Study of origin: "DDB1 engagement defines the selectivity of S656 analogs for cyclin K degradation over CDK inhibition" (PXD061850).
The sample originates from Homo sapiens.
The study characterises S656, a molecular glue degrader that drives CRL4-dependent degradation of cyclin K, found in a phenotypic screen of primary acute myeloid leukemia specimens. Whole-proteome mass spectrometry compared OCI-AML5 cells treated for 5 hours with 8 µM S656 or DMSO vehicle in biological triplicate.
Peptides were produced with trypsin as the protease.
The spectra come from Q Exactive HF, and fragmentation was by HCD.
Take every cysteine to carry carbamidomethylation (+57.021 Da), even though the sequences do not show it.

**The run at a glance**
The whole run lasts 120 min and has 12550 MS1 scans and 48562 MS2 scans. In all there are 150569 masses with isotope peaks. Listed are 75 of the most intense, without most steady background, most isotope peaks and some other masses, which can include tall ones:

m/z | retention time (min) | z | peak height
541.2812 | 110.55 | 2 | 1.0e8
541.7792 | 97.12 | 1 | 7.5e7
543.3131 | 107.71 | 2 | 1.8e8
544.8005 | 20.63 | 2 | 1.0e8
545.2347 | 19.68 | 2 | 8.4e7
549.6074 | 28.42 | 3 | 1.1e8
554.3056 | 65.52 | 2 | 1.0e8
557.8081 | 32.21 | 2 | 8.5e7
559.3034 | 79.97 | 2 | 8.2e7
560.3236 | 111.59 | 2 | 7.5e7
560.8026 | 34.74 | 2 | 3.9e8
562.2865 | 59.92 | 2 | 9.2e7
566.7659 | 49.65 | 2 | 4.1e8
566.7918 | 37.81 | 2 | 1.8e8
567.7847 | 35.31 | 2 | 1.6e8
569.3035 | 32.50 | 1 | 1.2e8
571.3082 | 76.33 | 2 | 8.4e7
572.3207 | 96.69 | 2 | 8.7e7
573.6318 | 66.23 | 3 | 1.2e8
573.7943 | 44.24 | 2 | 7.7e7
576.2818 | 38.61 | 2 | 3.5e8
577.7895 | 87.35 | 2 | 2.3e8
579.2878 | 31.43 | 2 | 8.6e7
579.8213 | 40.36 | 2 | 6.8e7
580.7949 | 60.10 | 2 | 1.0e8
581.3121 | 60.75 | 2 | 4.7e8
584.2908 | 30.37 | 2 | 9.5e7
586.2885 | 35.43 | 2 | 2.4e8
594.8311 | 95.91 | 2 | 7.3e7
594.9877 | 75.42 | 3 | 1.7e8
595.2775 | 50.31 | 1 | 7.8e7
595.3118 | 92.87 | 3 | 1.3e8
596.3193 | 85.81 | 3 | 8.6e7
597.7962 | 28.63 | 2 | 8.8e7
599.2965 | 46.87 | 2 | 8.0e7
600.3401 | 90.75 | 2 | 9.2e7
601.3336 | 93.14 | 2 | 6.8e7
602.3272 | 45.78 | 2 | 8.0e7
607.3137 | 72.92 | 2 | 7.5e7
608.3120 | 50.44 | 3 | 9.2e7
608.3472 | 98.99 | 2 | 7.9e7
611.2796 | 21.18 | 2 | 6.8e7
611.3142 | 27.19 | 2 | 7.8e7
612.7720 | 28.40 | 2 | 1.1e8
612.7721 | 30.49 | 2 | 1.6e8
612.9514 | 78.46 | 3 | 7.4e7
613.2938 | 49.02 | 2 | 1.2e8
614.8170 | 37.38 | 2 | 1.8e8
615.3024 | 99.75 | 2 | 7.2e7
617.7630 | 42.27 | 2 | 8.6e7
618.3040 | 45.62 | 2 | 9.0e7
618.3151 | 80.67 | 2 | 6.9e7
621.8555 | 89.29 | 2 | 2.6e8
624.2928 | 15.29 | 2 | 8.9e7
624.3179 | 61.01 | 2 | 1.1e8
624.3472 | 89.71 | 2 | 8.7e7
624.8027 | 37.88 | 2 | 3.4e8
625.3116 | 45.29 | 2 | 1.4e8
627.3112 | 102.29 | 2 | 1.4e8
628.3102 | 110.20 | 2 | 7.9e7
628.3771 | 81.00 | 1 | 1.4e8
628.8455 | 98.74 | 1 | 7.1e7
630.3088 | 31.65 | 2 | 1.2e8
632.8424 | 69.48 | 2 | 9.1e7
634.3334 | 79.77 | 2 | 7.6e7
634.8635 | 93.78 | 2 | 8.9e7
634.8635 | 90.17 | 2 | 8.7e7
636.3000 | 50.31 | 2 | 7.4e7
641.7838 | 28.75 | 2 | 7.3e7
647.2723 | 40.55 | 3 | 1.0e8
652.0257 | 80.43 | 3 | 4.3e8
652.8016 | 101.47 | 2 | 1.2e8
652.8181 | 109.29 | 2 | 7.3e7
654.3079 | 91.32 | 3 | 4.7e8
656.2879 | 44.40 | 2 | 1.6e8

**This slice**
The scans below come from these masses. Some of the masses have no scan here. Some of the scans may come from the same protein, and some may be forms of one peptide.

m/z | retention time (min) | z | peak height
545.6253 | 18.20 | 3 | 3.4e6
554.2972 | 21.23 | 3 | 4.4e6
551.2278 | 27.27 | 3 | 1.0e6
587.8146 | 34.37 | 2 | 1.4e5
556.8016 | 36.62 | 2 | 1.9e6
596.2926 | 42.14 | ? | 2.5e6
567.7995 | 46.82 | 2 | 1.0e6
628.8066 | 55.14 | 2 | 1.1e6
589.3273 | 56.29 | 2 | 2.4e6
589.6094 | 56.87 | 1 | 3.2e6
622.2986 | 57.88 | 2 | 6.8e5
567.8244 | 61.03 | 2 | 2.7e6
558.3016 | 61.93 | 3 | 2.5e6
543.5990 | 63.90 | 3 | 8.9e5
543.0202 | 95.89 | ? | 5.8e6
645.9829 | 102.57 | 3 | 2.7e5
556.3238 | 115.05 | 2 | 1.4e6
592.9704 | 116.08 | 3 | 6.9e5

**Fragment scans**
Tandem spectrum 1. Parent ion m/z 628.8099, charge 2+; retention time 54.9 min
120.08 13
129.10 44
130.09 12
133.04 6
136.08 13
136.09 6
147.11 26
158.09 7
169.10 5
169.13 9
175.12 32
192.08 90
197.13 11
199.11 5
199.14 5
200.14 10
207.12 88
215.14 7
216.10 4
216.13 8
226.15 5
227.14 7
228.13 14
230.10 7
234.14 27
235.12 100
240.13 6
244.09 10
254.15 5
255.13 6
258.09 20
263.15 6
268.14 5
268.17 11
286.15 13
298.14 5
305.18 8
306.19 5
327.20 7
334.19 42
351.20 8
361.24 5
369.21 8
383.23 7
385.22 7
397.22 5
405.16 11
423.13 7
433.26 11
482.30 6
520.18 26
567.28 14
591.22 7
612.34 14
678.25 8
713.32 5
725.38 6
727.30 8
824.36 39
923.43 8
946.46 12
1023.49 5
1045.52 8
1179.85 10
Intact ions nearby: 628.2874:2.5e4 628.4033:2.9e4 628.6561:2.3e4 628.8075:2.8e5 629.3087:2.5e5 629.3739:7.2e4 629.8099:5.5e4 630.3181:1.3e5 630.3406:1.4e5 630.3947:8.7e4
Sequence: (+26)-AHVVPCFDASK, probability 90%
Peak annotations: b2 at 235.12; a2 at 207.12; y1-H2O at 129.10; b3 at 334.19; y7 at 824.36; y2 at 234.14; y1 at 147.11; internal PCFD at 520.18; internal PC at 258.09; y5 at 567.28; imm. F at 120.08; y1-NH3 at 130.09; b4 at 433.26; internal VP at 197.13; internal PCF at 405.16; internal VP-CO at 169.13; y8 at 923.43; y3 at 305.18; y6 at 727.30; internal PCFDAS at 678.25; y2-H2O at 216.13; internal CFD at 423.13; internal PC-CO at 230.10; internal PCFDA at 591.22; imm. C(cam) at 133.04; internal VV at 199.14; a3 at 306.19

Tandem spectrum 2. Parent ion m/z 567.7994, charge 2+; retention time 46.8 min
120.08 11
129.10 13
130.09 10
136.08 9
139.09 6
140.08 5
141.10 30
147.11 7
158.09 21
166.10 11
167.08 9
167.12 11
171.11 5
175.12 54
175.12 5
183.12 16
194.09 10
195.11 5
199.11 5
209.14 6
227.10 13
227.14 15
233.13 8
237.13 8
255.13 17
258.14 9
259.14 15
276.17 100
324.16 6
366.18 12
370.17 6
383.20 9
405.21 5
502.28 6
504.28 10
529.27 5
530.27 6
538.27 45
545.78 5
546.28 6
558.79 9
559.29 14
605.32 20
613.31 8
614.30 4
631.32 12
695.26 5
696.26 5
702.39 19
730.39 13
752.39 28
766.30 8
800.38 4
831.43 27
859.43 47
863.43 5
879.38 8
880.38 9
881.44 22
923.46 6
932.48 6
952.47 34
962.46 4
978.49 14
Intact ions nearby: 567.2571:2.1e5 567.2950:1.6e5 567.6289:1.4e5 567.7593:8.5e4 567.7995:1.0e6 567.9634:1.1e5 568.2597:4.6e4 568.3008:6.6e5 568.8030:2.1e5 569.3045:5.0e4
Sequence: (+26)-RAEFTVETR, probability 90%
Peak annotations: y2 at 276.17; y1 at 175.12; b7 at 859.43; y8 at 952.47; y6 at 752.39; a7 at 831.43; y7 at 881.44; y1-NH3 at 158.09; y5 at 605.32; a6 at 702.39; b1 at 183.12; y2-NH3 at 259.14; prec-NH3++ at 559.29; b6 at 730.39; b3-NH3 at 366.18; b5 at 631.32; imm. F at 120.08; y4 at 504.28; b3 at 383.20; prec-H2O++ at 558.79; b2-NH3 at 237.13; b5-H2O at 613.31; b4 at 530.27; a4 at 502.28; y7-H2O at 863.43; y3 at 405.21; b5-NH3 at 614.30

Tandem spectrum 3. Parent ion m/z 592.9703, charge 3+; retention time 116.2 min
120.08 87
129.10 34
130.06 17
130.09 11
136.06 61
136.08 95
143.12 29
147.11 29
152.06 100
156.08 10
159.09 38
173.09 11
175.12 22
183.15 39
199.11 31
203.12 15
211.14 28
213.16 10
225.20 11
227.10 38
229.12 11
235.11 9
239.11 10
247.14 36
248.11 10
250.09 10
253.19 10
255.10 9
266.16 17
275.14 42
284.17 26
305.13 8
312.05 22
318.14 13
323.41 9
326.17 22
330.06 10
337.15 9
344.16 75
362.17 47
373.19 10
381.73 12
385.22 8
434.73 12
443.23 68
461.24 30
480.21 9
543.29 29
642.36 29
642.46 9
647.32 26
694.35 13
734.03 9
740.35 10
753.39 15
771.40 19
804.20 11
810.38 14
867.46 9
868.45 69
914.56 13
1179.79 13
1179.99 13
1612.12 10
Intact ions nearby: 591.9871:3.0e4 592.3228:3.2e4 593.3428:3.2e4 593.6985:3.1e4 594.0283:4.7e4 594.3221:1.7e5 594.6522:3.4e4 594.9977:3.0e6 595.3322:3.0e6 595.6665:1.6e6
Sequence: (+26)-TFSVWYVPEVTGTHK, probability 90%
Peak annotations: imm. Y at 136.08; imm. F at 120.08; b3-H2O at 344.16; y8 at 868.45; b4-H2O at 443.23; b3 at 362.17; b2 at 275.14; internal PE at 227.10; imm. W at 159.09; a2 at 247.14; y1-H2O at 129.10; internal PE-CO at 199.11; b4 at 461.24; y5 at 543.29; y6 at 642.36; y1 at 147.11; y2 at 284.17; b5 at 647.32; internal VPE at 326.17; y7 at 771.40; y2-H2O at 266.16; y7-H2O at 753.39; b6 at 810.38; y8++ at 434.73; internal EV at 229.12; y1-NH3 at 130.09; internal SVW at 373.19; internal TH at 239.11; internal FS at 235.11; y3 at 385.22

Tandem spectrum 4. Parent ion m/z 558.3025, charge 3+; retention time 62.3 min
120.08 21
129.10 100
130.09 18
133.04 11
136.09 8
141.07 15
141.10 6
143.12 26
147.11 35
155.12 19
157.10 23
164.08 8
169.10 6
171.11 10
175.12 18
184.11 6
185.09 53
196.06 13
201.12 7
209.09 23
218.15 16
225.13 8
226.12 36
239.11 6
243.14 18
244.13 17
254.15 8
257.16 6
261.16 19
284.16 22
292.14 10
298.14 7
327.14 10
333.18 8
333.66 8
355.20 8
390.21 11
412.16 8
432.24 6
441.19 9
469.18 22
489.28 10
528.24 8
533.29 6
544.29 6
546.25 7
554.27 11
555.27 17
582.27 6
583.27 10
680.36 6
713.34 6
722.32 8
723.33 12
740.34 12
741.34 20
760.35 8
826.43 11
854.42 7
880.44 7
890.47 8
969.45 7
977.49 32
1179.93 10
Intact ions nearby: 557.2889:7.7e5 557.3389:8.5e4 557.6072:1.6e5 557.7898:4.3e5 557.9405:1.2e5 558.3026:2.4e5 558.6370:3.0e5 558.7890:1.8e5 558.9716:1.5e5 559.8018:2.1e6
Sequence: (+26)-TGVAVNKPAEFTVDAK, probability 85% / something unlisted, probability 15%
Peak annotations: y1-H2O at 129.10; b2 at 185.09; y1 at 147.11; y9 at 977.49; a2 at 157.10; b3 at 284.16; imm. F at 120.08; y1-NH3 at 130.09; y2 at 218.15; y3 at 333.18; b4 at 355.20; internal PAEFT at 546.25; internal PAE at 298.14; y8 at 880.44; y2-NH3 at 201.12; y4 at 432.24; y6 at 680.36; y5 at 533.29; y10-H2O++ at 544.29

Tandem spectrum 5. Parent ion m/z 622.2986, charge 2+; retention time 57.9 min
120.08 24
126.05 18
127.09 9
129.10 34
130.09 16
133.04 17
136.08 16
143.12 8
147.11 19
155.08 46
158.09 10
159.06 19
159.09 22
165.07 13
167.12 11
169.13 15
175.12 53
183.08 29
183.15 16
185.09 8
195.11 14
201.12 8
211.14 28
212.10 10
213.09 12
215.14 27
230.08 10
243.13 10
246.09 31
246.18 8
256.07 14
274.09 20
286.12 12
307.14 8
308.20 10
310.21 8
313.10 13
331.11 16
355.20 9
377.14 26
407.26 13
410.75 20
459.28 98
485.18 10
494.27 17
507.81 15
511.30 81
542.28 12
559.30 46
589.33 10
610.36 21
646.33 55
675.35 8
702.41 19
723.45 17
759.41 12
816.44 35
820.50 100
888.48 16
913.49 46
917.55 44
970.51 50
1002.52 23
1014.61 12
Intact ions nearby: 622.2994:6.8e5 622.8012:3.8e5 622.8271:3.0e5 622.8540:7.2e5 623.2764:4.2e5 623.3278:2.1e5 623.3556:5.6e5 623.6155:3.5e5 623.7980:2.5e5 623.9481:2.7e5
Sequence: (+26)-CSGPGLSPGMVR, probability 85% / something unlisted, probability 15%
Peak annotations: y6 at 646.33; y1 at 175.12; y10 at 970.51; y5 at 559.30; y9 at 913.49; y8 at 816.44; a2 at 246.09; b2 at 274.09; a1 at 159.06; imm. C(cam) at 133.04; b3 at 331.11; b2-H2O at 256.07; b3-H2O at 313.10; y7 at 759.41; y5-NH3 at 542.28; internal PGM at 286.12; internal GPG at 212.10; y1-NH3 at 158.09; b5 at 485.18; internal PGLS at 355.20

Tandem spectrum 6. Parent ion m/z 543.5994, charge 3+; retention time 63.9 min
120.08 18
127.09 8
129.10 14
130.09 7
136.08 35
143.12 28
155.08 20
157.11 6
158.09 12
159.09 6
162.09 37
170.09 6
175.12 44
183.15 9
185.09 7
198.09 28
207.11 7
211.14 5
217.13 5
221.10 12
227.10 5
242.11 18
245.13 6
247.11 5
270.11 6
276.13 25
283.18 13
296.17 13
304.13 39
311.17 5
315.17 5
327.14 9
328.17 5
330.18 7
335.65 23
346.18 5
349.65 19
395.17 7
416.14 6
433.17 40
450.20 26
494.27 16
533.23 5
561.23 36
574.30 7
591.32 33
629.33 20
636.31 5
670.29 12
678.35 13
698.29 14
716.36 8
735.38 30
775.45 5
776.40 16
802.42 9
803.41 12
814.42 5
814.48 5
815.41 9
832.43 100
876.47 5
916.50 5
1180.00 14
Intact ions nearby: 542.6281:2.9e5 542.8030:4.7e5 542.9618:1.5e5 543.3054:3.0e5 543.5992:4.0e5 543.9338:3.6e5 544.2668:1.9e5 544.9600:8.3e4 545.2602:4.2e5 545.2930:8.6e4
Sequence: (+26)-YNEQHVPGSPFTAR, probability 90%
Peak annotations: y8 at 832.43; y1 at 175.12; b3 at 433.17; b2 at 304.13; a1 at 162.09; b4 at 561.23; imm. Y at 136.08; y5 at 591.32; y7 at 735.38; a2 at 276.13; internal PG at 155.08; b5++ at 349.65; imm. F at 120.08; internal PGS at 242.11; y4 at 494.27; b5 at 698.29; y6 at 678.35; y5++ at 296.17; y1-NH3 at 158.09; a5 at 670.29; y8-NH3 at 815.41; internal PG-CO at 127.09; internal EQH at 395.17; internal SP at 185.09; y5-NH3 at 574.30; y3-NH3 at 330.18; y1-H2O at 157.11; b3-NH3 at 416.14; internal PF at 245.13; internal PFT at 346.18; internal PF-CO at 217.13; y8-H2O at 814.42; internal PFT-H2O at 328.17; a4 at 533.23

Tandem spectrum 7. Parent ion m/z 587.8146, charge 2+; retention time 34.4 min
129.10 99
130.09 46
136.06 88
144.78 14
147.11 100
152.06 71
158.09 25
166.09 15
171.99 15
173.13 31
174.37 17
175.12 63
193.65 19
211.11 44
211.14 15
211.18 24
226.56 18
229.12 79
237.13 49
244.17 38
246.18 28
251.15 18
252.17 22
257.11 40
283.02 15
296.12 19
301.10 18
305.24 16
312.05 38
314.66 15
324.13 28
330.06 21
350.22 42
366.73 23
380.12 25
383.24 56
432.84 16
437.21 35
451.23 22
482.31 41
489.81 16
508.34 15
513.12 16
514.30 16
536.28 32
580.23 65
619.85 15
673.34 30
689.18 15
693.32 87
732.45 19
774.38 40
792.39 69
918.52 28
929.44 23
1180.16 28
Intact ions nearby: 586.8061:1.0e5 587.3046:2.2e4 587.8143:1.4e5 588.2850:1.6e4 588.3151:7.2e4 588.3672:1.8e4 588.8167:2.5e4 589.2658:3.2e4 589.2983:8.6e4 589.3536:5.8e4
Sequence: (+26)-ETGEHLVHVK, probability 80% / something unlisted, probability 20%
Peak annotations: y1 at 147.11; y1-H2O at 129.10; b6 at 693.32; a2 at 229.12; b7 at 792.39; b5 at 580.23; y3 at 383.24; y1-NH3 at 130.09; internal HLV at 350.22; y4 at 482.31; b7-H2O at 774.38; b2 at 257.11; internal GEHL at 437.21; y2 at 246.18; internal GEH at 324.13; y8 at 918.52; y6++ at 366.73; b8 at 929.44; y6 at 732.45; b3-H2O at 296.12

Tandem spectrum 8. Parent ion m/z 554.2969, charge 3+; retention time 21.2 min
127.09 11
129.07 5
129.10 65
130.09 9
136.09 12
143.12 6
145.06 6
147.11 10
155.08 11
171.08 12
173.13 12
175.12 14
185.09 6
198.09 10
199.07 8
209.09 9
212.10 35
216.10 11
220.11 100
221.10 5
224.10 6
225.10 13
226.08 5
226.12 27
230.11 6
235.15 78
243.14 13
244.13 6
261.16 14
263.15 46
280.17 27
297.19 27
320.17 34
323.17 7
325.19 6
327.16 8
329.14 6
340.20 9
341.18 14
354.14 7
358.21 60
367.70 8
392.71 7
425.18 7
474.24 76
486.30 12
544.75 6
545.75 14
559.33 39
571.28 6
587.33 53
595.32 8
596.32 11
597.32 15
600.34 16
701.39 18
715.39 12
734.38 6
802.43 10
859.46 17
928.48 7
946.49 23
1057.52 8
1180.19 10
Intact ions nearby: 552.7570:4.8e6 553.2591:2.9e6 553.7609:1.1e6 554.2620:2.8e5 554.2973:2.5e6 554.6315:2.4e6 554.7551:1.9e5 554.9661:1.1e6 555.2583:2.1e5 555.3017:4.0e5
Sequence: (+26)-VHGPGIQSGTTNKPNK, probability 90%
Peak annotations: a2 at 235.15; b5 at 474.24; y1-H2O at 129.10; y3 at 358.21; b6 at 587.33; b2 at 263.15; a6 at 559.33; internal PN at 212.10; b3 at 320.17; y9 at 946.49; y6 at 701.39; y8 at 859.46; y5 at 600.34; y3-NH3 at 341.18; y2 at 261.16; y2-H2O at 243.14; b7 at 715.39; y4 at 486.30; internal QS at 216.10; internal GP at 155.08; internal GP-CO at 127.09; y1 at 147.11; internal QS-H2O at 198.09; y1-NH3 at 130.09; y3-H2O at 340.20; y10-NH3 at 1057.52; b8-H2O++ at 392.71; y9-H2O at 928.48; internal SG at 145.06; internal GPGI at 325.19; y2-NH3 at 244.13

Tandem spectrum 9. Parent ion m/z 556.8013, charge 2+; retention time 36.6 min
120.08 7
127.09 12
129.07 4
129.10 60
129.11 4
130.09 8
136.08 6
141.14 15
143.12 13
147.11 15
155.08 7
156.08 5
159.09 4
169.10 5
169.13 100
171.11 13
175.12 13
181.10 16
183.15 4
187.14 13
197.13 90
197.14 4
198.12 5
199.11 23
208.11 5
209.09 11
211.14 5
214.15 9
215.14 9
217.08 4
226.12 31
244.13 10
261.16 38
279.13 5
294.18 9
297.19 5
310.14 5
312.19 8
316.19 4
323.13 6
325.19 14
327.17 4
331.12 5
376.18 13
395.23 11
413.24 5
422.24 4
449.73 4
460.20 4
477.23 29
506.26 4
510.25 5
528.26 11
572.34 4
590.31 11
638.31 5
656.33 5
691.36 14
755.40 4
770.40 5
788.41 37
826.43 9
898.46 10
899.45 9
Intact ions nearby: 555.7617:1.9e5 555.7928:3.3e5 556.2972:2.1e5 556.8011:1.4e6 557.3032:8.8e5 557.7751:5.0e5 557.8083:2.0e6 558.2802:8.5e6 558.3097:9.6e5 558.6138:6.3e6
Sequence: (+26)-VAQPTITDNK, probability 85% / something unlisted, probability 15%
Peak annotations: a2 at 169.13; b2 at 197.13; y1-H2O at 129.10; y2 at 261.16; y7 at 788.41; internal QP at 226.12; y4 at 477.23; internal PT at 199.11; internal PT-H2O at 181.10; y1 at 147.11; b3 at 325.19; y6 at 691.36; internal PT-CO at 171.11; y3 at 376.18; internal TI-CO at 187.14; y5 at 590.31; internal PTITD at 528.26; y8-H2O at 898.46; y2-NH3 at 244.13; internal PTI-H2O at 294.18; internal TI at 215.14; y8-NH3 at 899.45; internal PTI at 312.19; y1-NH3 at 130.09; internal QP-CO at 198.12; internal PTIT at 413.24; internal TDN at 331.12; y7-H2O at 770.40; a3 at 297.19; internal TD at 217.08; internal TIT at 316.19; y8-H2O++ at 449.73; b5-NH3 at 506.26; b4 at 422.24; y4-NH3 at 460.20; internal QPT at 327.17

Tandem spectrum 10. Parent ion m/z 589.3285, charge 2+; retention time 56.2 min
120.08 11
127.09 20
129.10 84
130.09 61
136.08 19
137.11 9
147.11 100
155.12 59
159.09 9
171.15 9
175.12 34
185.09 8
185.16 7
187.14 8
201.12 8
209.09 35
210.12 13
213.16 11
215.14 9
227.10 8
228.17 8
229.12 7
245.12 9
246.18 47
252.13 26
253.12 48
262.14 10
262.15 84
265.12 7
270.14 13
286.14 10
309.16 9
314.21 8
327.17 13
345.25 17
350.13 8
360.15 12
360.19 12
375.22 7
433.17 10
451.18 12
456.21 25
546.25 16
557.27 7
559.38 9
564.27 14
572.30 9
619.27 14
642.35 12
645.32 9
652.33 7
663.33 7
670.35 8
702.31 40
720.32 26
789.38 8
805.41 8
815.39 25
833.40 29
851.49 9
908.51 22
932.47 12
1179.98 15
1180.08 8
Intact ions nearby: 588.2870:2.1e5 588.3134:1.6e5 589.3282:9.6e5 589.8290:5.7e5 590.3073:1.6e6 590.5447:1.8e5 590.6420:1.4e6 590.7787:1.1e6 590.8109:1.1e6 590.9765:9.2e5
Sequence: (+26)-DKGEYTLVVK, probability 90%
Peak annotations: y1 at 147.11; y1-H2O at 129.10; y1-NH3 at 130.09; b2-NH3 at 253.12; y2 at 246.18; b6-H2O at 702.31; b7 at 833.40; b6 at 720.32; b2-H2O at 252.13; b4 at 456.21; b7-H2O at 815.39; y8 at 908.51; imm. Y at 136.08; y3 at 345.25; b5 at 619.27; b2 at 270.14; b3 at 327.17; b8 at 932.47; internal GEYT at 451.18; internal LV at 213.16; y5 at 559.38; internal TL at 215.14; b3-H2O at 309.16; y7 at 851.49; internal TLV at 314.21; internal GEY at 350.13; internal TL-CO at 187.14; y2-H2O at 228.17; a7 at 805.41; internal LV-CO at 185.16; internal YT at 265.12

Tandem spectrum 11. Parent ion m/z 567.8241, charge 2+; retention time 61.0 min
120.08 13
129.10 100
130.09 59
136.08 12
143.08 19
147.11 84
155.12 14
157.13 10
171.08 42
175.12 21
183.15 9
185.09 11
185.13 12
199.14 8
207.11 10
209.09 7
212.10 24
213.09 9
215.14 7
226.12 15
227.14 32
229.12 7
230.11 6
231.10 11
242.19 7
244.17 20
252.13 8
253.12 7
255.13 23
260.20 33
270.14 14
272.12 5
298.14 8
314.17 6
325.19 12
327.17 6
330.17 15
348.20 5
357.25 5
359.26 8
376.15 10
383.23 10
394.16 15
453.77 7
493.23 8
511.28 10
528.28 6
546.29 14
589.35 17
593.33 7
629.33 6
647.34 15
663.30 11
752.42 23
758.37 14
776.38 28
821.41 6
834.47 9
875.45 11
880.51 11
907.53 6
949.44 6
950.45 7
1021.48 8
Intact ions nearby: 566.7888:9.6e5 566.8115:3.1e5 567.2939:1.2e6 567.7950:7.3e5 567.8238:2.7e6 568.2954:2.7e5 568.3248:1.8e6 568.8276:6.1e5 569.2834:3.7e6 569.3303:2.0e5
Sequence: (+26)-IDKYTEVLK, probability 85% / something unlisted, probability 15%
Peak annotations: y1-H2O at 129.10; y1 at 147.11; y1-NH3 at 130.09; y2 at 260.20; a2 at 227.14; b6 at 776.38; b2 at 255.13; y6 at 752.42; y5 at 589.35; internal YTE at 394.16; b5 at 647.34; internal TEV at 330.17; b6-H2O at 758.37; b4 at 546.29; imm. Y at 136.08; y7 at 880.51; b7 at 875.45; internal TE at 231.10; b3 at 383.23; internal YTE-H2O at 376.15; internal TE-H2O at 213.09; y3 at 359.26; internal YTEV at 493.23; y2-H2O at 242.19; internal EV at 229.12; b5-H2O at 629.33; b4-H2O at 528.28

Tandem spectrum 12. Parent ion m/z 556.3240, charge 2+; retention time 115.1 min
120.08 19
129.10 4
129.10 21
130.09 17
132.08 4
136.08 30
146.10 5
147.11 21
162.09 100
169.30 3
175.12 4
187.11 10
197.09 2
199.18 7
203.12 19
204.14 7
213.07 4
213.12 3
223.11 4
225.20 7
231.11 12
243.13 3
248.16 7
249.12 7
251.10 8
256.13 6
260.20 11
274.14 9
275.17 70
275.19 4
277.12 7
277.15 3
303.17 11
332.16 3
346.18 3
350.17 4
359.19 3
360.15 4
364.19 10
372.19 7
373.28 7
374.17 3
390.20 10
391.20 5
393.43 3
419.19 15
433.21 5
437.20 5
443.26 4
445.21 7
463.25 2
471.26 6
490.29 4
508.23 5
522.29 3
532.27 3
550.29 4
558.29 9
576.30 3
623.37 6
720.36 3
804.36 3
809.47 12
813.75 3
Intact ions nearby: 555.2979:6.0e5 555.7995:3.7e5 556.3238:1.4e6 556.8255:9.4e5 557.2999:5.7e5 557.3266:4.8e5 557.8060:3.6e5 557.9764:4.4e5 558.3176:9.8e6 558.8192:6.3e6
Sequence: (+26)-LYSVSYLLK, probability 90%
Peak annotations: a2 at 275.17; imm. Y at 136.08; y1 at 147.11; y1-H2O at 129.10; y1-NH3 at 130.09; y7 at 809.47; b2 at 303.17; y2 at 260.20; b3 at 390.20; internal SYL at 364.19; internal SVS at 274.14; b5-H2O at 558.29; y3 at 373.28; b3-H2O at 372.19; y5 at 623.37; internal SVS-H2O at 256.13; b4-H2O at 471.26; internal YSVS at 437.20; internal YSV at 350.17; b5 at 576.30; internal YSV-H2O at 332.16; internal SYL-H2O at 346.18; internal VSYL at 463.25

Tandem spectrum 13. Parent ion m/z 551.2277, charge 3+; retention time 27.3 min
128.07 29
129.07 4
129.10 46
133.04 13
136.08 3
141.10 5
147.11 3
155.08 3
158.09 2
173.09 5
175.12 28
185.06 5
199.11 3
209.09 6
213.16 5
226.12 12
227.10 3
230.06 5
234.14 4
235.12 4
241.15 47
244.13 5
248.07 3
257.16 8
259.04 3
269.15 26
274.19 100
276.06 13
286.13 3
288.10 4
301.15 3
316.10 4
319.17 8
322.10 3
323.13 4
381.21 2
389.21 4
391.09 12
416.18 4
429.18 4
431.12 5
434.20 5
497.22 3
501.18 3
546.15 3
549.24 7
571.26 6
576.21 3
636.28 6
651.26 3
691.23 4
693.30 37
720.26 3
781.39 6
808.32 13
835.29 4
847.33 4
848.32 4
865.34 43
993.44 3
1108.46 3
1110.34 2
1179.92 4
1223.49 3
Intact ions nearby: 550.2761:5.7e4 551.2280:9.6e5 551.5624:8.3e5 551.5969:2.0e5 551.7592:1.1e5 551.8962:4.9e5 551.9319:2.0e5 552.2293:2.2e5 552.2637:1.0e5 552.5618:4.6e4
Sequence: (+26)-IECDDKGDGSCDVR, probability 90%
Peak annotations: y2 at 274.19; a2 at 241.15; y8 at 865.34; y6 at 693.30; y1 at 175.12; b2 at 269.15; imm. C(cam) at 133.04; internal CD at 276.06; y7 at 808.32; internal CDD at 391.09; y2-NH3 at 257.16; y4 at 549.24; y5 at 636.28; internal SC-H2O at 230.06; internal DK at 244.13; y3 at 389.21; internal DDKG at 416.18; y8-NH3 at 848.32; b3 at 429.18; y8-H2O at 847.33; y9 at 993.44; y11 at 1223.49; y9++ at 497.22; y10 at 1108.46; internal SC at 248.07; internal DKG at 301.15; y1-NH3 at 158.09

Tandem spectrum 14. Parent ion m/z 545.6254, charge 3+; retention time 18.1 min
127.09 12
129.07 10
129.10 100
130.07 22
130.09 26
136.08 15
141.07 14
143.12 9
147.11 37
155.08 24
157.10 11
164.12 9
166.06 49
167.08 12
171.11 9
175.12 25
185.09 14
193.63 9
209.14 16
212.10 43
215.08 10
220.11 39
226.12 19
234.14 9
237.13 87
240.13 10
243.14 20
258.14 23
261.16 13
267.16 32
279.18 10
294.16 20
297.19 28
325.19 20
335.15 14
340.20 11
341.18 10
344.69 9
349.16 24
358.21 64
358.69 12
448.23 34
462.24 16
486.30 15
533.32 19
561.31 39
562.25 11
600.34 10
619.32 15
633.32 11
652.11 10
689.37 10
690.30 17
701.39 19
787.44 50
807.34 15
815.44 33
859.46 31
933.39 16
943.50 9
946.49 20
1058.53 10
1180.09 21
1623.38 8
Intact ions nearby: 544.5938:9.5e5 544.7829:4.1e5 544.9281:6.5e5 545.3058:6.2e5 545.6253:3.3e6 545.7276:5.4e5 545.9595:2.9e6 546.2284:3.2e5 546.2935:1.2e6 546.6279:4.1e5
Compared with scan 8, the neutral mass is about 26.01 Da lighter. Shared peaks include scan 8's y1, y2, y3, y4, y5, y6, y8 and y9. Shifted by that mass: scan 8's b2 to 237.13, b3 to 294.16, b5 to 448.23, b6 to 561.31, b7 to 689.37.
Sequence: VHGPGIQSGTTNKPNK, probability 99%
Peak annotations: y1-H2O at 129.10; b2 at 237.13; y3 at 358.21; internal GPG at 212.10; b6 at 561.31; y1 at 147.11; b5 at 448.23; y8 at 859.46; y1-NH3 at 130.09; internal HGPG at 349.16; internal GPGI at 325.19; y9 at 946.49; b3 at 294.16; y2-H2O at 243.14; y6 at 701.39; a6 at 533.32; a2 at 209.14; y4 at 486.30; y2 at 261.16; y3-H2O at 340.20; b7 at 689.37; y5 at 600.34; y3-NH3 at 341.18

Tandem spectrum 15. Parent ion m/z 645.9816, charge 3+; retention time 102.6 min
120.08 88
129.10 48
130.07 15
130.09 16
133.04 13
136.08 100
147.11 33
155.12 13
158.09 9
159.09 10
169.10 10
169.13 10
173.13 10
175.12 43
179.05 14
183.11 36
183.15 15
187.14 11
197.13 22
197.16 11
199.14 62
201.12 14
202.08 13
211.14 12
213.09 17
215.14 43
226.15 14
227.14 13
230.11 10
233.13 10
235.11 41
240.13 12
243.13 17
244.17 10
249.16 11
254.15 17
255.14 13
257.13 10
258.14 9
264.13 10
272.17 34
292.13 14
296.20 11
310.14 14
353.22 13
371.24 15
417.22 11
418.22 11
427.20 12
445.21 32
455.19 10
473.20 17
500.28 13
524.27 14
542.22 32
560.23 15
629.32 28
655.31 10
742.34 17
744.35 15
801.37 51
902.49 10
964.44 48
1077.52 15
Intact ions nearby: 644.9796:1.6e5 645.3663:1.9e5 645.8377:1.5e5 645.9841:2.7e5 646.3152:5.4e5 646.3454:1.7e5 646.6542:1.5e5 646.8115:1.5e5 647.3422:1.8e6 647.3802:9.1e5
Sequence: (+26)-EGPYSISVLYGDEEVPR, probability 85% / something unlisted, probability 15%
Peak annotations: imm. Y at 136.08; y7 at 801.37; y8 at 964.44; y1 at 175.12; y2 at 272.17; b5-H2O at 542.22; a4 at 445.21; y5 at 629.32; b2 at 213.09; b4 at 473.20; b7-H2O at 742.34; y9 at 1077.52; y3 at 371.24; y6 at 744.35; b5 at 560.23; b3 at 310.14; b3-H2O at 292.13; y2-NH3 at 255.14; y4 at 500.28; b4-H2O at 455.19; b6-H2O at 655.31; y1-NH3 at 158.09

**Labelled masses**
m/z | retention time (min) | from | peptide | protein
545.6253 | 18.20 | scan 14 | VHGPGIQSGTTNKPNK | FLNA
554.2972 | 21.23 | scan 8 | (+26)-VHGPGIQSGTTNKPNK | FLNA
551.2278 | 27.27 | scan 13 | (+26)-IECDDKGDGSCDVR | FLNA (or a close relative)
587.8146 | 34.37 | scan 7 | (+26)-ETGEHLVHVK (uncertain) | FLNA, if the peptide is right
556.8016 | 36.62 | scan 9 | (+26)-VAQPTITDNK | FLNA
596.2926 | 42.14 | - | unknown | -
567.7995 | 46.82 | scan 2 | (+26)-RAEFTVETR | FLNA
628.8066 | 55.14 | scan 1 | (+26)-AHVVPCFDASK | FLNA
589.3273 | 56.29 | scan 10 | (+26)-DKGEYTLVVK | FLNA
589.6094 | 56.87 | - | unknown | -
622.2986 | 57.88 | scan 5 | (+26)-CSGPGLSPGMVR | FLNA
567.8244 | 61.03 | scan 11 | (+26)-IDKYTEVLK | RPL13A
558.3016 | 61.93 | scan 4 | (+26)-TGVAVNKPAEFTVDAK | FLNA
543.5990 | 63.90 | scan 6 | (+26)-YNEQHVPGSPFTAR | FLNA
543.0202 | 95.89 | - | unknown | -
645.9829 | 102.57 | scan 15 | (+26)-EGPYSISVLYGDEEVPR | FLNA
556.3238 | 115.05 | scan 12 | (+26)-LYSVSYLLK | FLNA
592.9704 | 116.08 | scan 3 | (+26)-TFSVWYVPEVTGTHK | FLNA

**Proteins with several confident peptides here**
- Scans 1, 2, 3, 4, 5, 6, 8, 9, 10, 12, 13, 14 and 15: 12 peptides of Filamin-A (FLNA, P21333). These scans cover residues 301-309, 341-355, 621-634, 685-700, 1152-1162, 1360-1375, 1453-1464, 1516-1532, 1815-1824, 1938-1951 and 2613-2631 of its 2647 residues. 1 of the peptides could also come from a close relative. Scan 7 may belong here too.